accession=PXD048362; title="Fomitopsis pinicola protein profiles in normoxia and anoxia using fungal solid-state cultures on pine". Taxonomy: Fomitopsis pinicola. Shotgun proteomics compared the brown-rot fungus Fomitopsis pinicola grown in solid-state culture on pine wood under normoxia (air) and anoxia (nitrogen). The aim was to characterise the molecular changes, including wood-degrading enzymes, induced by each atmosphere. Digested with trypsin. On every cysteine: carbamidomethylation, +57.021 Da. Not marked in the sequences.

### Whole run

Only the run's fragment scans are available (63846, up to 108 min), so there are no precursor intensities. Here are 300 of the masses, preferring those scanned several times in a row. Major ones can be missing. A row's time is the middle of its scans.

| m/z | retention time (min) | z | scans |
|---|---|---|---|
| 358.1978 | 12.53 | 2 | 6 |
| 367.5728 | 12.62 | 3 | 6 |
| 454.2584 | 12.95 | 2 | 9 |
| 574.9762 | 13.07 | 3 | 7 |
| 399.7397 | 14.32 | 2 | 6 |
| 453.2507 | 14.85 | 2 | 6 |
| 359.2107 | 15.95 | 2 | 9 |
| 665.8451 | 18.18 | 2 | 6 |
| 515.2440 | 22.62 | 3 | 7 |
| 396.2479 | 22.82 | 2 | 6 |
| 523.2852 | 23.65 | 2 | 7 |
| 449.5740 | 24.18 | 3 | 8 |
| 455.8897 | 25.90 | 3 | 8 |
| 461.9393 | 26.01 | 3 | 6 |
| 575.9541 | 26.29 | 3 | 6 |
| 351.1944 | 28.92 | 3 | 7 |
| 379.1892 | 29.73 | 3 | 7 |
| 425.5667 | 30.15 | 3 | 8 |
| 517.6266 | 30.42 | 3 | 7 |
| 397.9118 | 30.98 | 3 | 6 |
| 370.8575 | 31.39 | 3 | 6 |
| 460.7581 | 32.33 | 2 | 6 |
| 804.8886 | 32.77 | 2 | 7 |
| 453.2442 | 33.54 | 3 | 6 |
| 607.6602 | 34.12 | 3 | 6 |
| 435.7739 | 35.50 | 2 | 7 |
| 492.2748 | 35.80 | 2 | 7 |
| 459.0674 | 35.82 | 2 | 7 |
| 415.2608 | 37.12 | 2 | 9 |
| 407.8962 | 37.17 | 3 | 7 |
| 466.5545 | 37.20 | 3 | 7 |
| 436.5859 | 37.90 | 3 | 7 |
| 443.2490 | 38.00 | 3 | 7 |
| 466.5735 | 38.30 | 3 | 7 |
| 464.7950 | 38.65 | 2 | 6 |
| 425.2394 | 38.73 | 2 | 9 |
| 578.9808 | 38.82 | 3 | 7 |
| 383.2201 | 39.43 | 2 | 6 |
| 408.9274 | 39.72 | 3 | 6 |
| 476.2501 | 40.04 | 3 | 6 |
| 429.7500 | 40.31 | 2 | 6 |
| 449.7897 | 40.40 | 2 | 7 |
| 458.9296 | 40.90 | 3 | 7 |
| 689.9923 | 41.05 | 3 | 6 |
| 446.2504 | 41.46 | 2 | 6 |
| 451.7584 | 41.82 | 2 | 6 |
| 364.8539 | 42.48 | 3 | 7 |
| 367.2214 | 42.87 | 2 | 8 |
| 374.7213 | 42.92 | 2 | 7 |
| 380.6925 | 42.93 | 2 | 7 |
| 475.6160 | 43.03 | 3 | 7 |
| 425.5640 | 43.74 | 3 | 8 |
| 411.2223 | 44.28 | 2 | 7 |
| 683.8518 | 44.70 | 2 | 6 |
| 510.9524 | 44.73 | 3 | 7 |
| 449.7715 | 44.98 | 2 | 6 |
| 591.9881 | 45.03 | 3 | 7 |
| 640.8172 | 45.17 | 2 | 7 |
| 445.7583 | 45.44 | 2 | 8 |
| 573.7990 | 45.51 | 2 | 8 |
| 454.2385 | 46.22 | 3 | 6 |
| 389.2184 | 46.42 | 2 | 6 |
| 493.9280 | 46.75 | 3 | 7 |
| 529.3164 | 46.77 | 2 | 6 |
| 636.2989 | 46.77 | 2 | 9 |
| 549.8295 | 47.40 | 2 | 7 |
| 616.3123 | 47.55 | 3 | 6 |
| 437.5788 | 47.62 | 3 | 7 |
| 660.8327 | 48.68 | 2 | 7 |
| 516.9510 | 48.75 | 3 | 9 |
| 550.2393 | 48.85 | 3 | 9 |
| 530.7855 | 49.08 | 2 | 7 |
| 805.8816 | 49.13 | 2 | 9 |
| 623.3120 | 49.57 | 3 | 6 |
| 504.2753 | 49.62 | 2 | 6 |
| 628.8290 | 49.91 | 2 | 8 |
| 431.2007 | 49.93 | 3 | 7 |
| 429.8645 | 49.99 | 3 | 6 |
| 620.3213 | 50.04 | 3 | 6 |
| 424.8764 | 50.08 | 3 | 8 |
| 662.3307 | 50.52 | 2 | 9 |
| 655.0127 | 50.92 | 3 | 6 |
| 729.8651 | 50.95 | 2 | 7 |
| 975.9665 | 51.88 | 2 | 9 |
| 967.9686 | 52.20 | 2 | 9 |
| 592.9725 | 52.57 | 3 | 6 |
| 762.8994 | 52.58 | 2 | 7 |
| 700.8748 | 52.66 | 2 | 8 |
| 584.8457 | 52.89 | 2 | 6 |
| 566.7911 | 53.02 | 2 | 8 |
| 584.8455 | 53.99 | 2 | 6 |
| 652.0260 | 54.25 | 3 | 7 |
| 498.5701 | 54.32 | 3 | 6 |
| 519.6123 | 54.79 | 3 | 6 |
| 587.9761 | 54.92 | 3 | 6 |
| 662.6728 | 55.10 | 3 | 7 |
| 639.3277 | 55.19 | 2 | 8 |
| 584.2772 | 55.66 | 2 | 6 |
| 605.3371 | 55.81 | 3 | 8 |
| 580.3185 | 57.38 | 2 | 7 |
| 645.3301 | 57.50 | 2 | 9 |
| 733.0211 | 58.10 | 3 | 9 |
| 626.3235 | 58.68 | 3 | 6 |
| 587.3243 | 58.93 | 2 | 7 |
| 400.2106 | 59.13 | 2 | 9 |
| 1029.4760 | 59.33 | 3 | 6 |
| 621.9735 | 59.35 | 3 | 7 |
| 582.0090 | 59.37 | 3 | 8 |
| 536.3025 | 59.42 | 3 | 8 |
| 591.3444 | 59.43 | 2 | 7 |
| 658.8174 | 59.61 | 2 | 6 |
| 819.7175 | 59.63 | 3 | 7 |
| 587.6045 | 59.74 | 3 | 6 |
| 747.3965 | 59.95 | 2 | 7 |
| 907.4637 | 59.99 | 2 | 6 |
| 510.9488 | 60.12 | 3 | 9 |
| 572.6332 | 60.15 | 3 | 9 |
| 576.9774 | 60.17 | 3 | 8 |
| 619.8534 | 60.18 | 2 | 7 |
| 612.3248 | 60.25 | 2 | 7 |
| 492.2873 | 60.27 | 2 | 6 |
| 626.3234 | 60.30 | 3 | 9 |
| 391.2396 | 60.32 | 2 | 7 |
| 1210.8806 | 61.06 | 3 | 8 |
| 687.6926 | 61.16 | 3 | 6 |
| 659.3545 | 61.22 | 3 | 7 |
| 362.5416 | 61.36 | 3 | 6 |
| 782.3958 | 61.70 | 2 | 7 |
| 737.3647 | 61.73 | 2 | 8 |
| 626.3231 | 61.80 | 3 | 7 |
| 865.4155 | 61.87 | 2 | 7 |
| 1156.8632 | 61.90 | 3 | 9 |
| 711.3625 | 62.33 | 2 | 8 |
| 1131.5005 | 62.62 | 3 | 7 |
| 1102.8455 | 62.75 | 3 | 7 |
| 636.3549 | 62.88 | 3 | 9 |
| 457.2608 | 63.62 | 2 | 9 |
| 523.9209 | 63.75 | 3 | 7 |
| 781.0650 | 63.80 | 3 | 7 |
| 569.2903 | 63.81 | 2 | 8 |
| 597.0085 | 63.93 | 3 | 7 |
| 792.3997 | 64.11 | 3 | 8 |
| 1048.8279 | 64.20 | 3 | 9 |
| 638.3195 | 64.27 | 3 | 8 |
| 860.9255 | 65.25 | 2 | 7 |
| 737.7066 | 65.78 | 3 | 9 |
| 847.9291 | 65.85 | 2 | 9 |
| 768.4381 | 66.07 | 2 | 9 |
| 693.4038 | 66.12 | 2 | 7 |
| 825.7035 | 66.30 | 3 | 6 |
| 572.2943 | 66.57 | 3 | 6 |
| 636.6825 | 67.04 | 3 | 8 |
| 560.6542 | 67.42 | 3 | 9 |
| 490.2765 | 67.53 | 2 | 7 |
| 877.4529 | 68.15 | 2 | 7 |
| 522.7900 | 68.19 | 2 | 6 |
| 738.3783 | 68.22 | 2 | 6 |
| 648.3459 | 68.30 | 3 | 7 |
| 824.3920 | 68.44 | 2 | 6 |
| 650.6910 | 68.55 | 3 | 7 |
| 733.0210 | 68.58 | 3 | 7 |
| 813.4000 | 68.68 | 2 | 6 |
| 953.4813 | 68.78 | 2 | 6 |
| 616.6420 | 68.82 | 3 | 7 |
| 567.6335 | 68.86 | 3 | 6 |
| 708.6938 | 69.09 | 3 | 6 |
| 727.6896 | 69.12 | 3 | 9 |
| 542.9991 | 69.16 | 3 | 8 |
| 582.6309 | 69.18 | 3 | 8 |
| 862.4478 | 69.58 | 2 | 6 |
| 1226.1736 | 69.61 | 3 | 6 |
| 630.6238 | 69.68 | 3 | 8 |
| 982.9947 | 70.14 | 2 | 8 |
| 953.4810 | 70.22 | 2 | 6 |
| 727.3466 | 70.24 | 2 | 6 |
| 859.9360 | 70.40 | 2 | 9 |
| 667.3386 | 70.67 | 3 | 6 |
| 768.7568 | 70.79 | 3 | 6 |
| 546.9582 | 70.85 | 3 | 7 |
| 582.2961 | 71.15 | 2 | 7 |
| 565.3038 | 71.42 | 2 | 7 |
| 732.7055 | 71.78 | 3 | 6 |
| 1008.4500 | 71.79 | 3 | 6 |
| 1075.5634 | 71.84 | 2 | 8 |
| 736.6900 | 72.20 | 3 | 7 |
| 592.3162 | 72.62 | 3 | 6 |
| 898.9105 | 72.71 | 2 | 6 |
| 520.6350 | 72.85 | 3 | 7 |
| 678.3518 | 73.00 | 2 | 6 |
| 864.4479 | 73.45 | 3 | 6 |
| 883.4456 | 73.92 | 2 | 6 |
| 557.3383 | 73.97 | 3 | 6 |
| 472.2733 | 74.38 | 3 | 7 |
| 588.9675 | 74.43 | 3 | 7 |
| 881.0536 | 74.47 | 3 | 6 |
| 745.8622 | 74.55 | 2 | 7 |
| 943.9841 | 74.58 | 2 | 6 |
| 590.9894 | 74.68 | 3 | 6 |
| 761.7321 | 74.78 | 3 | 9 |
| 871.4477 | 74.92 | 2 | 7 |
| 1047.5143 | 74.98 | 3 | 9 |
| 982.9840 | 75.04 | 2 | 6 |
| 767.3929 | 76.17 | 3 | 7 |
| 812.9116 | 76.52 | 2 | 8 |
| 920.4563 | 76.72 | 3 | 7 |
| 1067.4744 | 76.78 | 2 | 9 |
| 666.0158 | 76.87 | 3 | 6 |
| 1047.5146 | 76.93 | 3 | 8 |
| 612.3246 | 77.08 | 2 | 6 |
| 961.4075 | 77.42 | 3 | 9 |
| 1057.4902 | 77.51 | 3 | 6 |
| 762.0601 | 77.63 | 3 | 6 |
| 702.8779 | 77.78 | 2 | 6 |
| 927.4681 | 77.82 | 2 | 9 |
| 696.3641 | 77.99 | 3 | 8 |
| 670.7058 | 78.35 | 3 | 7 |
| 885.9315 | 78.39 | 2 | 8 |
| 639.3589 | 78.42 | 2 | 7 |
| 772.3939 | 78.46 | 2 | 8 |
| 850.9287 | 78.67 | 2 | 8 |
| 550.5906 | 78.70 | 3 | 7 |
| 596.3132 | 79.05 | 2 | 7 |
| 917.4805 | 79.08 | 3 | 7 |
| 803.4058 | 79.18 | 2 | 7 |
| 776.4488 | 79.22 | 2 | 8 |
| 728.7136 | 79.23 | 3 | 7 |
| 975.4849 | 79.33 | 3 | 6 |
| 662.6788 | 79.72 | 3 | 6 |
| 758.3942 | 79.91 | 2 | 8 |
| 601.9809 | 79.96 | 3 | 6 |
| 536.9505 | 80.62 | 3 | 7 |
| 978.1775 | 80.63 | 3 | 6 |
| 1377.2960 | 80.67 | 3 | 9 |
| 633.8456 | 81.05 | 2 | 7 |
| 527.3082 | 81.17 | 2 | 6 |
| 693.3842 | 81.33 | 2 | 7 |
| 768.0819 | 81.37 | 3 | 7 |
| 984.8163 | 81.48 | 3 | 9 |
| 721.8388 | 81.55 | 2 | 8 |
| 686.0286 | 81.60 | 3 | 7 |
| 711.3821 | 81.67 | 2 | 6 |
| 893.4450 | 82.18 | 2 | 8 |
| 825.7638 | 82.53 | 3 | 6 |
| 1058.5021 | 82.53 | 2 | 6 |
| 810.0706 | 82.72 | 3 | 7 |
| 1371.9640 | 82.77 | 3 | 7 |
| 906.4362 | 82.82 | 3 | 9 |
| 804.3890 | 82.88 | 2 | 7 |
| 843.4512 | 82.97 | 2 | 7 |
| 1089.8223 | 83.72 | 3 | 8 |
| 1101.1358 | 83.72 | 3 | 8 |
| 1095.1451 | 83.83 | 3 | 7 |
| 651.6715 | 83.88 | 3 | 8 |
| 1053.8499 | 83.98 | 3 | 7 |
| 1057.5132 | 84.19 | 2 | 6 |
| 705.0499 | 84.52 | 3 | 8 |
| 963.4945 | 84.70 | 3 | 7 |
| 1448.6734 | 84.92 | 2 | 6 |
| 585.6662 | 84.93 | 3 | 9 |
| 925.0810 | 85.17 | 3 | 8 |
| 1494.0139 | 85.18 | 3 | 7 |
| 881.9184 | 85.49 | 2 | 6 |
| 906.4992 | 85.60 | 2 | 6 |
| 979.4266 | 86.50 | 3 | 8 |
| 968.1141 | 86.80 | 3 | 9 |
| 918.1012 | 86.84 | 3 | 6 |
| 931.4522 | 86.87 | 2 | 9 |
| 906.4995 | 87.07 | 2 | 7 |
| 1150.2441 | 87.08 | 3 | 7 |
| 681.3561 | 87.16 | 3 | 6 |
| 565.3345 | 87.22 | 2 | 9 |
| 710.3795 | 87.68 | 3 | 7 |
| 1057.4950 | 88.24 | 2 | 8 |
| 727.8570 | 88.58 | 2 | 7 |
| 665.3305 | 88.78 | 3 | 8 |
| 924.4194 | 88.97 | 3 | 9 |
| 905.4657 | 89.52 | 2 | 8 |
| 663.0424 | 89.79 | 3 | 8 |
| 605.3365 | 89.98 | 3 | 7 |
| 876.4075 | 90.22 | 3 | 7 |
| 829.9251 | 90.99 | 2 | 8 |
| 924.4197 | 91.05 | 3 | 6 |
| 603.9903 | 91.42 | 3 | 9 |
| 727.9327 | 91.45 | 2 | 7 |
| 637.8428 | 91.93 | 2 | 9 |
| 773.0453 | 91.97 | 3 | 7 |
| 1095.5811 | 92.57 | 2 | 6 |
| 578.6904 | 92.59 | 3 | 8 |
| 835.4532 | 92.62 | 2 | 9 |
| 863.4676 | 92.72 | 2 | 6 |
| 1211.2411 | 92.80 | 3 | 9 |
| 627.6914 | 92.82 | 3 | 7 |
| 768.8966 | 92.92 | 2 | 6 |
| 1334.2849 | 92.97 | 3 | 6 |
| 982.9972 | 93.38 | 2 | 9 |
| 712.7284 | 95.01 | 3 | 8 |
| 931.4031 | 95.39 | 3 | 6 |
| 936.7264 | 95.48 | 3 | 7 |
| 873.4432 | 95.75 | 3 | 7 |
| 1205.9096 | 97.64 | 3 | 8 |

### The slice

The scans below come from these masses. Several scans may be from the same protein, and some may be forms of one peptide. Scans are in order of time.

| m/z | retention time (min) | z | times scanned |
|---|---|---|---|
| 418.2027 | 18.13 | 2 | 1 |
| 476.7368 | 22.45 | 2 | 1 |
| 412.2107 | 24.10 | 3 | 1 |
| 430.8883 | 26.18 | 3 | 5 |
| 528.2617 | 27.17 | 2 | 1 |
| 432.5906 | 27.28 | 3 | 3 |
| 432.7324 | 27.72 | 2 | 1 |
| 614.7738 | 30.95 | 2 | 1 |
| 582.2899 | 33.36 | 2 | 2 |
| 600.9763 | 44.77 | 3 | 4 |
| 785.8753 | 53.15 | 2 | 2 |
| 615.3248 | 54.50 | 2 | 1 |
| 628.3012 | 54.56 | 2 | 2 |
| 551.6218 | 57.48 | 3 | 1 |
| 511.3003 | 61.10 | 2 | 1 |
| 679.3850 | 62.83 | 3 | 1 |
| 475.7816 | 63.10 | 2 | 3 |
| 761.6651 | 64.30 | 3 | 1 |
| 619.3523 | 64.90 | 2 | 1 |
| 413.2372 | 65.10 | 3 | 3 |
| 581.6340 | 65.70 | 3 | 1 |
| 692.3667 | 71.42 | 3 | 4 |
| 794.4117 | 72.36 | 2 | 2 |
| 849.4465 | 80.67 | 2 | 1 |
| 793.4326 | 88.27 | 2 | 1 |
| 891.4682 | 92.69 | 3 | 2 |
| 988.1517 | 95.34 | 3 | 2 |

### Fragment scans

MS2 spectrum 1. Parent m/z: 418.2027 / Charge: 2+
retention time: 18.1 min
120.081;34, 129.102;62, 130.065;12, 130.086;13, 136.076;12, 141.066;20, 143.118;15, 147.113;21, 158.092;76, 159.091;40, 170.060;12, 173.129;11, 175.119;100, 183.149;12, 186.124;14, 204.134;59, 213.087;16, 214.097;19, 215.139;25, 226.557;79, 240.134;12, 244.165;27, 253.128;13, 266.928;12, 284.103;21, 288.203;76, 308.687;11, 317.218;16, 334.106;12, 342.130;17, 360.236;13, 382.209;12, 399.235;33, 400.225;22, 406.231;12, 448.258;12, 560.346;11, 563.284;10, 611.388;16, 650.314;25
Likeliest peptide: NASDMIGK
Confidence: 99%
Protein: ATP synthase subunit gamma, mitochondrial (FOMPIDRAFT_1022554, S8FYH9, Fomitopsis schrenkii)
What each peak is: 147.113: y1+; 204.134: y2+; 317.218: y3+; 448.258: y4+; 563.284: y5+; 650.314: y6+; 129.102: y1-H2O+; 130.086: y1-NH3+; 186.124: y2-H2O+; 158.092: a2+; 334.106: internal SDM

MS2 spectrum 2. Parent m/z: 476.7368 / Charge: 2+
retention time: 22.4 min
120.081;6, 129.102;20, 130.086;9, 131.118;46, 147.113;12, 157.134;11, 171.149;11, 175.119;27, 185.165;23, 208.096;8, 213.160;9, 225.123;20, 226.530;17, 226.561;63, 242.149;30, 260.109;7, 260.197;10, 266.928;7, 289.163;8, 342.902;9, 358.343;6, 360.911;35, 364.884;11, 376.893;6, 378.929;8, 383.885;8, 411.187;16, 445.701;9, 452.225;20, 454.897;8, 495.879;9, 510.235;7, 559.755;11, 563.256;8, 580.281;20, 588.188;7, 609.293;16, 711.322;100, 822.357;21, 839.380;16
Likeliest peptide: LQMQYNR
Confidence: 99%
Protein: ATP synthase subunit gamma, mitochondrial (FOMPIDRAFT_1022554, S8FYH9, Fomitopsis schrenkii)
What each peak is: 175.119: y1+; 289.163: y2+; 452.225: y3+; 580.281: y4+; 711.322: y5+; 839.380: y6+; 242.149: b2+; 563.256: y4-NH3+; 822.357: y6-NH3+; 225.123: b2-NH3+

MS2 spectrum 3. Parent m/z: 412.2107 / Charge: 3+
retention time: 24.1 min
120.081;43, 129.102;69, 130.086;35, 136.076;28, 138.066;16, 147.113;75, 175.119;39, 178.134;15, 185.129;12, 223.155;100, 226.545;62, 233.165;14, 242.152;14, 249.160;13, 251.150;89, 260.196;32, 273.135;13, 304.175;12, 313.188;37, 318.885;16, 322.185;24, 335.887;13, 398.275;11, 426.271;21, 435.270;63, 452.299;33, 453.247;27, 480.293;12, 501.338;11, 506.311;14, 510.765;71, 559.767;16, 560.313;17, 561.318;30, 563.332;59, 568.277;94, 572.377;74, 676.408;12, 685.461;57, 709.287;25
Likeliest peptide: VDDRNEAFIR
Confidence: 99%
Protein: Protein OS-9 homolog (FOMPIDRAFT_1013115, S8ETC3, Fomitopsis schrenkii)
What each peak is: 175.119: y1+; 435.270: y3+; 506.311: y4+; 453.247: y7++; 510.765: y8++; 568.277: y9++; 559.767: y9-NH3++; 120.081: imm(F)
Looks chimeric with: HLALQIK (2+, m/z 411.76): 147.113: y1+; 251.150: b2+; 260.196: y2+; 322.185: b3+; 501.338: y4+; 563.332: b5+; 572.377: y5+; 685.461: y6+

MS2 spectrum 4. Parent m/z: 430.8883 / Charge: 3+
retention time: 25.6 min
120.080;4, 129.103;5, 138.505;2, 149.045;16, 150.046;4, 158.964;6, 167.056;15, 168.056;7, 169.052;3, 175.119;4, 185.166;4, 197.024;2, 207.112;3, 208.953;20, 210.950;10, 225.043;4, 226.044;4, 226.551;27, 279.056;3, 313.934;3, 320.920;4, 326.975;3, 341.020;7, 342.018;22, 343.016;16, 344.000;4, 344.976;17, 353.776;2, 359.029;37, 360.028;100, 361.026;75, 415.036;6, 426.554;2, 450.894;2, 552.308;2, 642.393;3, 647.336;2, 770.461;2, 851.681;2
Likeliest peptide: unknown

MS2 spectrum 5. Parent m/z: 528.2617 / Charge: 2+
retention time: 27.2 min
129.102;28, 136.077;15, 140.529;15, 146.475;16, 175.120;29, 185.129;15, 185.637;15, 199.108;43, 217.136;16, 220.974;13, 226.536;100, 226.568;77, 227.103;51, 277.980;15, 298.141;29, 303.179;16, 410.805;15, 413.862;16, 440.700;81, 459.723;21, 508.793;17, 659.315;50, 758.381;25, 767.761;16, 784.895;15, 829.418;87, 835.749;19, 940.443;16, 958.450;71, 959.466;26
Likeliest peptide: PEAVTGYYR
Confidence: 99%
Protein: Gfd2/YDR514C-like C-terminal domain-containing protein (FOMPIDRAFT_1022316, S8EFH4, Fomitopsis schrenkii)
What each peak is: 175.120: y1+; 659.315: y5+; 758.381: y6+; 829.418: y7+; 958.450: y8+; 227.103: b2+; 298.141: b3+; 940.443: y8-H2O+; 199.108: a2+; 136.077: imm(Y)

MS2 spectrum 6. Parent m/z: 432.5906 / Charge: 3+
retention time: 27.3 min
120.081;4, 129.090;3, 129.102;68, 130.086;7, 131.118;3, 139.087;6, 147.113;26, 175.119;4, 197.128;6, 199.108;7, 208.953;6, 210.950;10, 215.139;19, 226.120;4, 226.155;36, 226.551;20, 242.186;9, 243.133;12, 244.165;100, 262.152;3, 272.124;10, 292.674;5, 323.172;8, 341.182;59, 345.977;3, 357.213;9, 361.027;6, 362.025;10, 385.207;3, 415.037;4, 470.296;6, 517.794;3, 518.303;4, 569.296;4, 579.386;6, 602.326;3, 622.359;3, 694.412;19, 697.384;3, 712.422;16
Likeliest peptide: ELLKLDPKDPK
Confidence: 90%
Protein: Uncharacterized protein (FOMPIDRAFT_1024265, S8FM76, Fomitopsis schrenkii)
What each peak is: 147.113: y1+; 244.165: y2+; 292.674: y5++; 243.133: b2+; 712.422: b6+; 129.102: y1-H2O+; 130.086: y1-NH3+; 226.155: y2-H2O+; 341.182: y3-H2O+; 579.386: b5-H2O+; 694.412: b6-H2O+; 517.794: b9-H2O++; 215.139: a2+; 242.186: internal LK; 357.213: internal KLD; 470.296: internal LKLD

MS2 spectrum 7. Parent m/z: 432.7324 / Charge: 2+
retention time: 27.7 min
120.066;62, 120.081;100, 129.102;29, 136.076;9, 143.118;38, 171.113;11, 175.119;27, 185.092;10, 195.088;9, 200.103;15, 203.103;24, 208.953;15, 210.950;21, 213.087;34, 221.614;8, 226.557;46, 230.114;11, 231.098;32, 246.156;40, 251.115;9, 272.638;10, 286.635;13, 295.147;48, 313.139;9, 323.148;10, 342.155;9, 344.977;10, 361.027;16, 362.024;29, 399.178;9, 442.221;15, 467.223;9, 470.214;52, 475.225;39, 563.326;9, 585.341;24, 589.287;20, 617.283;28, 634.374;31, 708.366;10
Likeliest peptide: TEAFLQR
Confidence: 90%
Protein: Peptidase M20 dimerisation domain-containing protein (FOMPIDRAFT_1063152, S8DM60, Fomitopsis schrenkii)
What each peak is: 175.119: y1+; 563.326: y4+; 634.374: y5+; 231.098: b2+; 213.087: b2-H2O+; 203.103: a2+; 120.081: imm(F)

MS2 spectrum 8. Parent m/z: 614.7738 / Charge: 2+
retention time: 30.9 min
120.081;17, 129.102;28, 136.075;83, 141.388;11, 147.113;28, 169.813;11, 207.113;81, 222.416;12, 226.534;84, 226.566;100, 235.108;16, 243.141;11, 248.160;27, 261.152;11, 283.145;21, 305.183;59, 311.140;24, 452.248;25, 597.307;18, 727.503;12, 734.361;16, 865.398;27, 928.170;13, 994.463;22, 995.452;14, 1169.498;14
Likeliest peptide: AYEMEEEVTK
Confidence: 99%
Protein: ATP synthase subunit gamma, mitochondrial (FOMPIDRAFT_1022554, S8FYH9, Fomitopsis schrenkii)
What each peak is: 147.113: y1+; 248.160: y2+; 734.361: y6+; 865.398: y7+; 235.108: b2+; 129.102: y1-H2O+; 207.113: a2+; 136.075: imm(Y)

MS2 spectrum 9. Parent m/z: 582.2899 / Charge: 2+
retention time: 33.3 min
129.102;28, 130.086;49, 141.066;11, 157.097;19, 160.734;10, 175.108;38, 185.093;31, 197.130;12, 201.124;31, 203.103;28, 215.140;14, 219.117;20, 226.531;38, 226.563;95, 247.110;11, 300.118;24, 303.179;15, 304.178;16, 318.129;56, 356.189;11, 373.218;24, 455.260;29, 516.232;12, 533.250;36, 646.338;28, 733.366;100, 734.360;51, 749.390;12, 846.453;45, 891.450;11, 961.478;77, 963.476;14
Likeliest peptide: TTDISICPTR
Confidence: 99%
Protein: chitin deacetylase (FOMPIDRAFT_148786, S8FL90, Fomitopsis schrenkii)
What each peak is: 373.218: y3+; 533.250: y4+; 646.338: y5+; 733.366: y6+; 846.453: y7+; 961.478: y8+; 203.103: b2+; 318.129: b3+; 356.189: y3-NH3+; 185.093: b2-H2O+; 300.118: b3-H2O+; 175.108: a2+; 201.124: internal IS

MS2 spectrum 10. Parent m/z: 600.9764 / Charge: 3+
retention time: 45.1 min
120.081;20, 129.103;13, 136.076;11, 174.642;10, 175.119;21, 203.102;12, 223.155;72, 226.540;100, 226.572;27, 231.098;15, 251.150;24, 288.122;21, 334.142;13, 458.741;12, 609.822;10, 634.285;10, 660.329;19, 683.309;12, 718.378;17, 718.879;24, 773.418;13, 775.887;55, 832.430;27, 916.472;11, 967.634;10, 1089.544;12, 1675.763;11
Likeliest peptide: HIDFALTSPYGGGRPGR
Confidence: 90%
Protein: Uncharacterized protein (FOMPIDRAFT_1024265, S8FM76, Fomitopsis schrenkii)
What each peak is: 175.119: y1+; 916.472: y9+; 458.741: y9++; 718.378: y14++; 775.887: y15++; 832.430: y16++; 251.150: b2+; 223.155: a2+; 334.142: internal DFA; 120.081: imm(F); 136.076: imm(Y); 718.879: y14++ isotope

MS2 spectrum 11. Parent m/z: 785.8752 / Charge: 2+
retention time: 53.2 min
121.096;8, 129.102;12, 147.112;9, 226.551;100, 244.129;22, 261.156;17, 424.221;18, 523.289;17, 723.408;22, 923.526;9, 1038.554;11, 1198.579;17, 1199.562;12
Likeliest peptide: SGVECDSISIVYNK
Confidence: 99%
Protein: ATP synthase subunit gamma, mitochondrial (FOMPIDRAFT_1022554, S8FYH9, Fomitopsis schrenkii)
What each peak is: 147.112: y1+; 261.156: y2+; 424.221: y3+; 523.289: y4+; 723.408: y6+; 923.526: y8+; 1038.554: y9+; 1198.579: y10+; 244.129: b3+; 129.102: y1-H2O+

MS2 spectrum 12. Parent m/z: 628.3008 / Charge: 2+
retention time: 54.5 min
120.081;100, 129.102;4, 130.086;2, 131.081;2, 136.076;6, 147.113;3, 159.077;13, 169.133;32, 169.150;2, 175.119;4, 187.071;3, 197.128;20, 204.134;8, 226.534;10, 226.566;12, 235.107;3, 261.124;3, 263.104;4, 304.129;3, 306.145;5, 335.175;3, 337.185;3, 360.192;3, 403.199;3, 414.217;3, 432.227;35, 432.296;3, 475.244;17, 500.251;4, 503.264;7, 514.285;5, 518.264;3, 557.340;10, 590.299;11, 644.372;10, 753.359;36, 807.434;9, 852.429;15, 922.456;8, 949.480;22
Likeliest peptide: ADFDYSPATLR
Confidence: 99%
Protein: NADP-dependent oxidoreductase domain-containing protein (FOMPIDRAFT_91744, S8EDM6, Fomitopsis schrenkii)
What each peak is: 175.119: y1+; 557.340: y5+; 644.372: y6+; 807.434: y7+; 922.456: y8+; 187.071: b2+; 159.077: a2+; 306.145: a3+; 120.081: imm(F); 136.076: imm(Y)
Looks chimeric with: TGFPVYSAPMGK (2+, m/z 627.81): 147.113: y1+; 204.134: y2+; 335.175: y3+; 403.199: b4+; 432.227: y4+; 503.264: y5+; 590.299: y6+; 753.359: y7+; 852.429: y8+; 949.480: y9+

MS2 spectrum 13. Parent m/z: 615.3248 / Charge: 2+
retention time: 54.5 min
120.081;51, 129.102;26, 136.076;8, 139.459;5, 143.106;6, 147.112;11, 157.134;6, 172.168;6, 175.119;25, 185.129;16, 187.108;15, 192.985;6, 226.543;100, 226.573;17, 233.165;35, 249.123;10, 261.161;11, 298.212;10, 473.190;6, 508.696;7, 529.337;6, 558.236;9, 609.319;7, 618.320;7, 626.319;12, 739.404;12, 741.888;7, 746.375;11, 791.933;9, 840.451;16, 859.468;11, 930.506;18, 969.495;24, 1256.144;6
Likeliest peptide: LFETLSQTYK
Confidence: 99%
Protein: Peptidase M20 dimerisation domain-containing protein (FOMPIDRAFT_1063152, S8DM60, Fomitopsis schrenkii)
What each peak is: 147.112: y1+; 626.319: y5+; 739.404: y6+; 840.451: y7+; 969.495: y8+; 261.161: b2+; 129.102: y1-H2O+; 233.165: a2+; 120.081: imm(F); 136.076: imm(Y)

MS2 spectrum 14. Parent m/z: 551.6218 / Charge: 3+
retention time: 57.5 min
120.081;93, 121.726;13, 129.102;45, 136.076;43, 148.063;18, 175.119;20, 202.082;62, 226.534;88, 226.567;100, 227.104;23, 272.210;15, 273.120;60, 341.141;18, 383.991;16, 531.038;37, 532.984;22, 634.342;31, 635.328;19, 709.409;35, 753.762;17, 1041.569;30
Likeliest peptide: SNALPENAFAVINHR
Confidence: 90%
Protein: Peptidase M20 dimerisation domain-containing protein (FOMPIDRAFT_1063152, S8DM60, Fomitopsis schrenkii)
What each peak is: 175.119: y1+; 709.409: y6+; 1041.569: y9+; 634.342: y11++; 202.082: b2+; 273.120: b3+; 227.104: internal PE; 120.081: imm(F)

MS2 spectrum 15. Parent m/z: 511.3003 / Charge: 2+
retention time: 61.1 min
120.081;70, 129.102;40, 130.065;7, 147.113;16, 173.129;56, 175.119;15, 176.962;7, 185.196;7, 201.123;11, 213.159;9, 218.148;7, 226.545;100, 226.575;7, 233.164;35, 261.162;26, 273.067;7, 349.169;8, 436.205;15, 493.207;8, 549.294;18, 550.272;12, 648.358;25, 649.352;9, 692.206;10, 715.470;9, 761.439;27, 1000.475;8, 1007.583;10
Likeliest peptide: LFIVISSDK
Confidence: 99%
Protein: ATP synthase subunit gamma, mitochondrial (FOMPIDRAFT_1022554, S8FYH9, Fomitopsis schrenkii)
What each peak is: 147.113: y1+; 349.169: y3+; 436.205: y4+; 549.294: y5+; 648.358: y6+; 761.439: y7+; 261.162: b2+; 129.102: y1-H2O+; 233.164: a2+; 173.129: internal IS-CO; 201.123: internal IS; 213.159: internal IV; 120.081: imm(F)

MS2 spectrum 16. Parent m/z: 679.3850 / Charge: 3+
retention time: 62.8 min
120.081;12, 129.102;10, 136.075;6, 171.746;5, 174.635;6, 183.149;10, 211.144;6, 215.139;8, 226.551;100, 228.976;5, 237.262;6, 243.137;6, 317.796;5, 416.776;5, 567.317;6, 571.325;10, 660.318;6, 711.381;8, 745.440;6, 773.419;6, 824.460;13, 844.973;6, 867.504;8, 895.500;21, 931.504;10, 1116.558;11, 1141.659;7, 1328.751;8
Likeliest peptide: VVRPDGSLAPLGETGELVVK
Confidence: 90%
Protein: Acetyl-CoA synthetase-like protein (FOMPIDRAFT_150709, S8DTQ1, Fomitopsis schrenkii)
What each peak is: 745.440: y7+; 931.504: y9+; 1141.659: y11+; 571.325: y11++; 567.317: b5+; 711.381: b7+; 824.460: b8+; 895.500: b9+; 129.102: y1-H2O+; 867.504: a9+

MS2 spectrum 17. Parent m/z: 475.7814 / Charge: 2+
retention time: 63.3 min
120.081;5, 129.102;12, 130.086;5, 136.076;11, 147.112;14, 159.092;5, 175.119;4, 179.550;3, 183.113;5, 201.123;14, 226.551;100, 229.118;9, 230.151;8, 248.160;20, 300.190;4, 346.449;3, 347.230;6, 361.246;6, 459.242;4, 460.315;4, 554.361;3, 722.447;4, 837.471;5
Likeliest peptide: LDYVLSLK
Confidence: 99%
Protein: Uncharacterized protein (FOMPIDRAFT_1024265, S8FM76, Fomitopsis schrenkii)
What each peak is: 147.112: y1+; 347.230: y3+; 460.315: y4+; 722.447: y6+; 837.471: y7+; 229.118: b2+; 129.102: y1-H2O+; 130.086: y1-NH3+; 201.123: a2+; 300.190: internal VLS; 136.076: imm(Y)

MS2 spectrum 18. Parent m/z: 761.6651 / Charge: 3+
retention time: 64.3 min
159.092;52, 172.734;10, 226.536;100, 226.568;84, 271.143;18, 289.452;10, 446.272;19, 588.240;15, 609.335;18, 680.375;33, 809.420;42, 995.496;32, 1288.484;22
Likeliest peptide: HGEYTPEEDTEWEAYTLGR
Confidence: 90%
Protein: Protein OS-9 homolog (FOMPIDRAFT_1013115, S8ETC3, Fomitopsis schrenkii)
What each peak is: 446.272: y4+; 609.335: y5+; 680.375: y6+; 809.420: y7+; 995.496: y8+; 588.240: b5+; 1288.484: b11+; 159.092: imm(W)

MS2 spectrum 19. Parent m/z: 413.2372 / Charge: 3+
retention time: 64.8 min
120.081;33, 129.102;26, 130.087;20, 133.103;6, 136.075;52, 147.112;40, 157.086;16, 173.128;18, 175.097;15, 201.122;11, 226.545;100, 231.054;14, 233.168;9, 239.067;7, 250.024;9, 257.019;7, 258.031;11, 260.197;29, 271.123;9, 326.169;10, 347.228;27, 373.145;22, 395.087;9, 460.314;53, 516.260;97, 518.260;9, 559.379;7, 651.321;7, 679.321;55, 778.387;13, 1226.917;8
Compared with scan 17, this peptide measures about 287.14 Da heavier. Recurring here: scan 17's y1+, y3+ and y4+. Shifted by that mass: that scan's b2+ to 516.260 (b4+ here).
Likeliest peptide: MRLDYVLSLK
Confidence: 99%
Protein: Uncharacterized protein (FOMPIDRAFT_1024265, S8FM76, Fomitopsis schrenkii)
What each peak is: 147.112: y1+; 260.197: y2+; 347.228: y3+; 460.314: y4+; 559.379: y5+; 201.122: b3++; 516.260: b4+; 679.321: b5+; 778.387: b6+; 129.102: y1-H2O+; 130.087: y1-NH3+; 271.123: b2-NH3+; 136.075: imm(Y)

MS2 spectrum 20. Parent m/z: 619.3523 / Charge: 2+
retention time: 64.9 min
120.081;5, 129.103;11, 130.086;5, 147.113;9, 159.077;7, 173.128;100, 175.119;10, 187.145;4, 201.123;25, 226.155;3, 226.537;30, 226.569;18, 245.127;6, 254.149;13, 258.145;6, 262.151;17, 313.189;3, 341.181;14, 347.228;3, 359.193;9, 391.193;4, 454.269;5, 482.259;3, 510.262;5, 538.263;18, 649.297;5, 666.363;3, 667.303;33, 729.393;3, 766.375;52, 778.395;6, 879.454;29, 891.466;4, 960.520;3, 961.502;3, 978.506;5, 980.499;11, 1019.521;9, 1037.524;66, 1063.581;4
The same neutral mass as scan 19, at another charge and at about the same time. Recurring here: that scan's b6+, y1+ and y3+.
Likeliest peptide: MRLDYVLSLK
Confidence: 90%
Protein: Uncharacterized protein (FOMPIDRAFT_1024265, S8FM76, Fomitopsis schrenkii)
What each peak is: 147.113: y1+; 347.228: y3+; 778.395: b6+; 891.466: b7+; 978.506: b8+; 129.103: y1-H2O+; 130.086: y1-NH3+
Looks chimeric with: SLGTLVEFESR (2+, m/z 619.33): 175.119: y1+; 201.123: b2+; 258.145: b3+; 262.151: y2+; 359.193: b4+; 391.193: y3+; 538.263: y4+; 667.303: y5+; 766.375: y6+; 879.454: y7+; 980.499: y8+; 1037.524: y9+

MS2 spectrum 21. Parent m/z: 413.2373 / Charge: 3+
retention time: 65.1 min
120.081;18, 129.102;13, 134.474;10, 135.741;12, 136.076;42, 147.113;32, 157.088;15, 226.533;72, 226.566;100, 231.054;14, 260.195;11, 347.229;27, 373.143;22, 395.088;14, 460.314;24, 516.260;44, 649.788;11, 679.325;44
Same precursor as scan 19 and at about the same time. Shared peaks include that scan's b4+, b5+, y1+, y2+, y3+ and y4+.
Likeliest peptide: MRLDYVLSLK
Confidence: 99%
Protein: Uncharacterized protein (FOMPIDRAFT_1024265, S8FM76, Fomitopsis schrenkii)
What each peak is: 147.113: y1+; 260.195: y2+; 347.229: y3+; 460.314: y4+; 516.260: b4+; 679.325: b5+; 129.102: y1-H2O+; 136.076: imm(Y)

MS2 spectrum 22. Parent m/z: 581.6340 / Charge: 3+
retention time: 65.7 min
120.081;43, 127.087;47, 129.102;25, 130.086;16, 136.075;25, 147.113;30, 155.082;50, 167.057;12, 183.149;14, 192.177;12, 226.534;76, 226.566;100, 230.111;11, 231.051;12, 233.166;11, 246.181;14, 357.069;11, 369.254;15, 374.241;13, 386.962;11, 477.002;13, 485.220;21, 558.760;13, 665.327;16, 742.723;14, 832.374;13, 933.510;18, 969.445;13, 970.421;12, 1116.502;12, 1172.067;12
Likeliest peptide: GPLFLVFHDNNQDVK
Confidence: 90%
Protein: Gfd2/YDR514C-like C-terminal domain-containing protein (FOMPIDRAFT_1022316, S8EFH4, Fomitopsis schrenkii)
What each peak is: 147.113: y1+; 246.181: y2+; 832.374: y7+; 969.445: y8+; 485.220: y8++; 1116.502: y9+; 558.760: y9++; 155.082: b2+; 129.102: y1-H2O+; 130.086: y1-NH3+; 127.087: a2+; 374.241: internal LFL; 120.081: imm(F)

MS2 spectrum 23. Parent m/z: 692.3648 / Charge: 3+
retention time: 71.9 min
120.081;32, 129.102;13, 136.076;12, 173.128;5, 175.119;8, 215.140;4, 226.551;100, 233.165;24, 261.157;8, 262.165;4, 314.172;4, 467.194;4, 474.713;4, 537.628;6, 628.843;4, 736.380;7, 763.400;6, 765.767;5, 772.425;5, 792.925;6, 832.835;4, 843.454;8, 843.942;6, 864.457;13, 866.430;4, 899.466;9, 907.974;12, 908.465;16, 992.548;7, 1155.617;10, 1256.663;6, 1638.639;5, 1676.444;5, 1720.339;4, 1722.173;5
Likeliest peptide: LFETLSQTYKTEAFLQR
Confidence: 99%
Protein: Peptidase M20 dimerisation domain-containing protein (FOMPIDRAFT_1063152, S8DM60, Fomitopsis schrenkii)
What each peak is: 175.119: y1+; 763.400: y6+; 864.457: y7+; 992.548: y8+; 1155.617: y9+; 1256.663: y10+; 628.843: y10++; 736.380: y12++; 792.925: y13++; 843.454: y14++; 907.974: y15++; 261.157: b2+; 899.466: y15-NH3++; 233.165: a2+; 215.140: internal TL; 120.081: imm(F); 136.076: imm(Y)

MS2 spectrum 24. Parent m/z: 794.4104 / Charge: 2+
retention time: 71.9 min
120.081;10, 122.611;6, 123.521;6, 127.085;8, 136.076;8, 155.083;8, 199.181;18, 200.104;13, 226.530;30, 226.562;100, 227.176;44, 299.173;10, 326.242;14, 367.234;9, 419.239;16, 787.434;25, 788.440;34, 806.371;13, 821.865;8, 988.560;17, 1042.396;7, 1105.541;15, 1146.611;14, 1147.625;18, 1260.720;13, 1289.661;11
Likeliest peptide: QAVLAGLEAGGSDPFR
Confidence: 90%
Protein: Nuclear pore complex protein (FOMPIDRAFT_1044042, S8EWR0, Fomitopsis schrenkii)
What each peak is: 419.239: y3+; 806.371: y8+; 1105.541: y11+; 1289.661: y13+; 200.104: b2+; 299.173: b3+; 120.081: imm(F)

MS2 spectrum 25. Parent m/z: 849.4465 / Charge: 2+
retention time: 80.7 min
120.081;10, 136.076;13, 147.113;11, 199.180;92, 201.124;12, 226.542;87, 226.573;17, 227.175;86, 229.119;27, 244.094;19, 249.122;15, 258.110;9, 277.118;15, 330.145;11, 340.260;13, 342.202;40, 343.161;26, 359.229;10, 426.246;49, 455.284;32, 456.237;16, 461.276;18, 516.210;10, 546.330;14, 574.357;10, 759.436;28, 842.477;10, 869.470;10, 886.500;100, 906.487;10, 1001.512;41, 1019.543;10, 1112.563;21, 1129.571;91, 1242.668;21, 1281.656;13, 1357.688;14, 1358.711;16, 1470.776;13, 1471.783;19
Likeliest peptide: DAGVLIPLTYNDPGPR
Confidence: 90%
Protein: beta-galactosidase (FOMPIDRAFT_101906, S8DTS6, Fomitopsis schrenkii)
What each peak is: 426.246: y4+; 1129.571: y10+; 1242.668: y11+; 244.094: b3+; 343.161: b4+; 456.237: b5+; 136.076: imm(Y)
Looks chimeric with: LILDLQDPSQLTNVK (2+, m/z 848.98): 147.113: y1+; 227.175: b2+; 340.260: b3+; 455.284: b4+; 461.276: y4+; 574.357: y5+; 886.500: y8+; 1470.776: y13+

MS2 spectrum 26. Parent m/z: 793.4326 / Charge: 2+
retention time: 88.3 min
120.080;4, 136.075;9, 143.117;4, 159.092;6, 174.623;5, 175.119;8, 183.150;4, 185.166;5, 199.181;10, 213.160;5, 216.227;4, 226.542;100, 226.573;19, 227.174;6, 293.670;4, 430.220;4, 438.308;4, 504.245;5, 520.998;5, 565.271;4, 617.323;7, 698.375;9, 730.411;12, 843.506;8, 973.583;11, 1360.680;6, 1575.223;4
Likeliest peptide: LLTNDWLIIEAER
Confidence: 99%
Protein: Nuclear pore complex protein (FOMPIDRAFT_1044042, S8EWR0, Fomitopsis schrenkii)
What each peak is: 175.119: y1+; 504.245: y4+; 617.323: y5+; 730.411: y6+; 843.506: y7+; 227.174: b2+; 199.181: a2+; 159.092: imm(W)

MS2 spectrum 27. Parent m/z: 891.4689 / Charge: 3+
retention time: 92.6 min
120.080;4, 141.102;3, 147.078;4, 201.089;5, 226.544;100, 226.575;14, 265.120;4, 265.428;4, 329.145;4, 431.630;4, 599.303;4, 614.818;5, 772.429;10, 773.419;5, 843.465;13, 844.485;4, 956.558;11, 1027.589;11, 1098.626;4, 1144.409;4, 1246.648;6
Likeliest peptide: APPTPEPGADLTVAEQAAIAANVELAR
Confidence: 60%
Could also be: something unlisted (prob. 40%)
Protein: Protein OS-9 homolog (FOMPIDRAFT_1013115, S8ETC3, Fomitopsis schrenkii), if the peptide is right
What each peak is: 772.429: y7+; 843.465: y8+; 956.558: y9+; 1027.589: y10+; 1098.626: y11+; 1246.648: b13+; 141.102: a2+; 329.145: internal AEQ

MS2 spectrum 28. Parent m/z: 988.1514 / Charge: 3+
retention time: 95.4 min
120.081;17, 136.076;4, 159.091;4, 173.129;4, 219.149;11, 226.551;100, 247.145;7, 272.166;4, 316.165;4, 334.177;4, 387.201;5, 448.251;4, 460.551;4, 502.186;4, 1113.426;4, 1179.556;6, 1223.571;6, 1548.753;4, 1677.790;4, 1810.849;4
Likeliest peptide: FVSAISYESAVMEVETEEALKNSPGFK
Confidence: 60%
Could also be: something unlisted (prob. 40%)
Protein: ATP synthase subunit gamma, mitochondrial (FOMPIDRAFT_1022554, S8FYH9, Fomitopsis schrenkii), if the peptide is right
What each peak is: 448.251: y4+; 1179.556: y21++; 247.145: b2+; 334.177: b3+; 316.165: b3-H2O+; 387.201: b4-H2O+; 219.149: a2+; 120.081: imm(F); 136.076: imm(Y)

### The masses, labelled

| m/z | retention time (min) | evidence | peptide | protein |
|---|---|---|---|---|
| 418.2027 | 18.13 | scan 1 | NASDMIGK | ATP synthase subunit gamma, mitochondrial (S8FYH9) |
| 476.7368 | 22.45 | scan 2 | LQMQYNR | ATP synthase subunit gamma, mitochondrial (S8FYH9) |
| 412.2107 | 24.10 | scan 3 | VDDRNEAFIR | Protein OS-9 homolog (S8ETC3) |
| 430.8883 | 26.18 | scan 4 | unknown | - |
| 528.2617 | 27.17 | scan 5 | PEAVTGYYR | Gfd2/YDR514C-like C-terminal domain-containing protein (S8EFH4) |
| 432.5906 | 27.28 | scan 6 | ELLKLDPKDPK | Uncharacterized protein (S8FM76) |
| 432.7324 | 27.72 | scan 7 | TEAFLQR | Peptidase M20 dimerisation domain-containing protein (S8DM60) |
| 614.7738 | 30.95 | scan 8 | AYEMEEEVTK | ATP synthase subunit gamma, mitochondrial (S8FYH9) |
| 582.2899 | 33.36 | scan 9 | TTDISICPTR | chitin deacetylase (S8FL90) |
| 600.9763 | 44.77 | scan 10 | HIDFALTSPYGGGRPGR | Uncharacterized protein (S8FM76) |
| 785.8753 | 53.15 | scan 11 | SGVECDSISIVYNK | ATP synthase subunit gamma, mitochondrial (S8FYH9) |
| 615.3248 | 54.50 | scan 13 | LFETLSQTYK | Peptidase M20 dimerisation domain-containing protein (S8DM60) |
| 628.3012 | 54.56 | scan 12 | ADFDYSPATLR | NADP-dependent oxidoreductase domain-containing protein (S8EDM6) |
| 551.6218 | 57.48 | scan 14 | SNALPENAFAVINHR | Peptidase M20 dimerisation domain-containing protein (S8DM60) |
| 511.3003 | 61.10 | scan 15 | LFIVISSDK | ATP synthase subunit gamma, mitochondrial (S8FYH9) |
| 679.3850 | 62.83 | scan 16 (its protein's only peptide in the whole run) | VVRPDGSLAPLGETGELVVK | Acetyl-CoA synthetase-like protein (S8DTQ1) (rests on one peptide) |
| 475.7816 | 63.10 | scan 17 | LDYVLSLK | Uncharacterized protein (S8FM76) |
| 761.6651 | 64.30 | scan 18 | HGEYTPEEDTEWEAYTLGR | Protein OS-9 homolog (S8ETC3) |
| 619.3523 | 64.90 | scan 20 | MRLDYVLSLK | Uncharacterized protein (S8FM76) |
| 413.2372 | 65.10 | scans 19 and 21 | MRLDYVLSLK | Uncharacterized protein (S8FM76) |
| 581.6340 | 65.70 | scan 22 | GPLFLVFHDNNQDVK | Gfd2/YDR514C-like C-terminal domain-containing protein (S8EFH4) |
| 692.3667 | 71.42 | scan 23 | LFETLSQTYKTEAFLQR | Peptidase M20 dimerisation domain-containing protein (S8DM60) |
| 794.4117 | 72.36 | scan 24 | QAVLAGLEAGGSDPFR | Nuclear pore complex protein (S8EWR0) |
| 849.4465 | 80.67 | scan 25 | DAGVLIPLTYNDPGPR | beta-galactosidase (S8DTS6) |
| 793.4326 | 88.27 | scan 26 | LLTNDWLIIEAER | Nuclear pore complex protein (S8EWR0) |
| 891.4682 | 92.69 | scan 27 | APPTPEPGADLTVAEQAAIAANVELAR (uncertain) | Protein OS-9 homolog (S8ETC3), if the peptide is right |
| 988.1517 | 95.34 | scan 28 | FVSAISYESAVMEVETEEALKNSPGFK (uncertain) | ATP synthase subunit gamma, mitochondrial (S8FYH9), if the peptide is right |

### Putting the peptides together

- Scans 1, 2, 8, 11 and 15: 5 peptides of ATP synthase subunit gamma, mitochondrial (FOMPIDRAFT_1022554, S8FYH9, Fomitopsis schrenkii). These scans cover residues 91-99, 176-189, 217-226 and 262-276 of its 296 residues. Scan 28 may belong here too.
- Scans 3 and 18: 2 peptides of Protein OS-9 homolog (FOMPIDRAFT_1013115, S8ETC3, Fomitopsis schrenkii). These scans cover residues 190-208 and 305-314 of its 481 residues. Scan 27 may belong here too.
- Scans 5 and 22: 2 peptides of Gfd2/YDR514C-like C-terminal domain-containing protein (FOMPIDRAFT_1022316, S8EFH4, Fomitopsis schrenkii). These scans cover residues 2-10 and 252-266 of its 440 residues.
- Scans 6, 10, 17, 19, 20 and 21: 4 peptides of Uncharacterized protein (FOMPIDRAFT_1024265, S8FM76, Fomitopsis schrenkii). These scans cover residues 58-68, 91-100 and 155-171 of its 192 residues.
- Scans 7, 13, 14 and 23: 4 peptides of Peptidase M20 dimerisation domain-containing protein (FOMPIDRAFT_1063152, S8DM60, Fomitopsis schrenkii). These scans cover residues 83-99 and 410-424 of its 589 residues.
- Scans 24 and 26: 2 peptides of Nuclear pore complex protein (FOMPIDRAFT_1044042, S8EWR0, Fomitopsis schrenkii). These scans cover residues 678-690 and 768-783 of its 787 residues.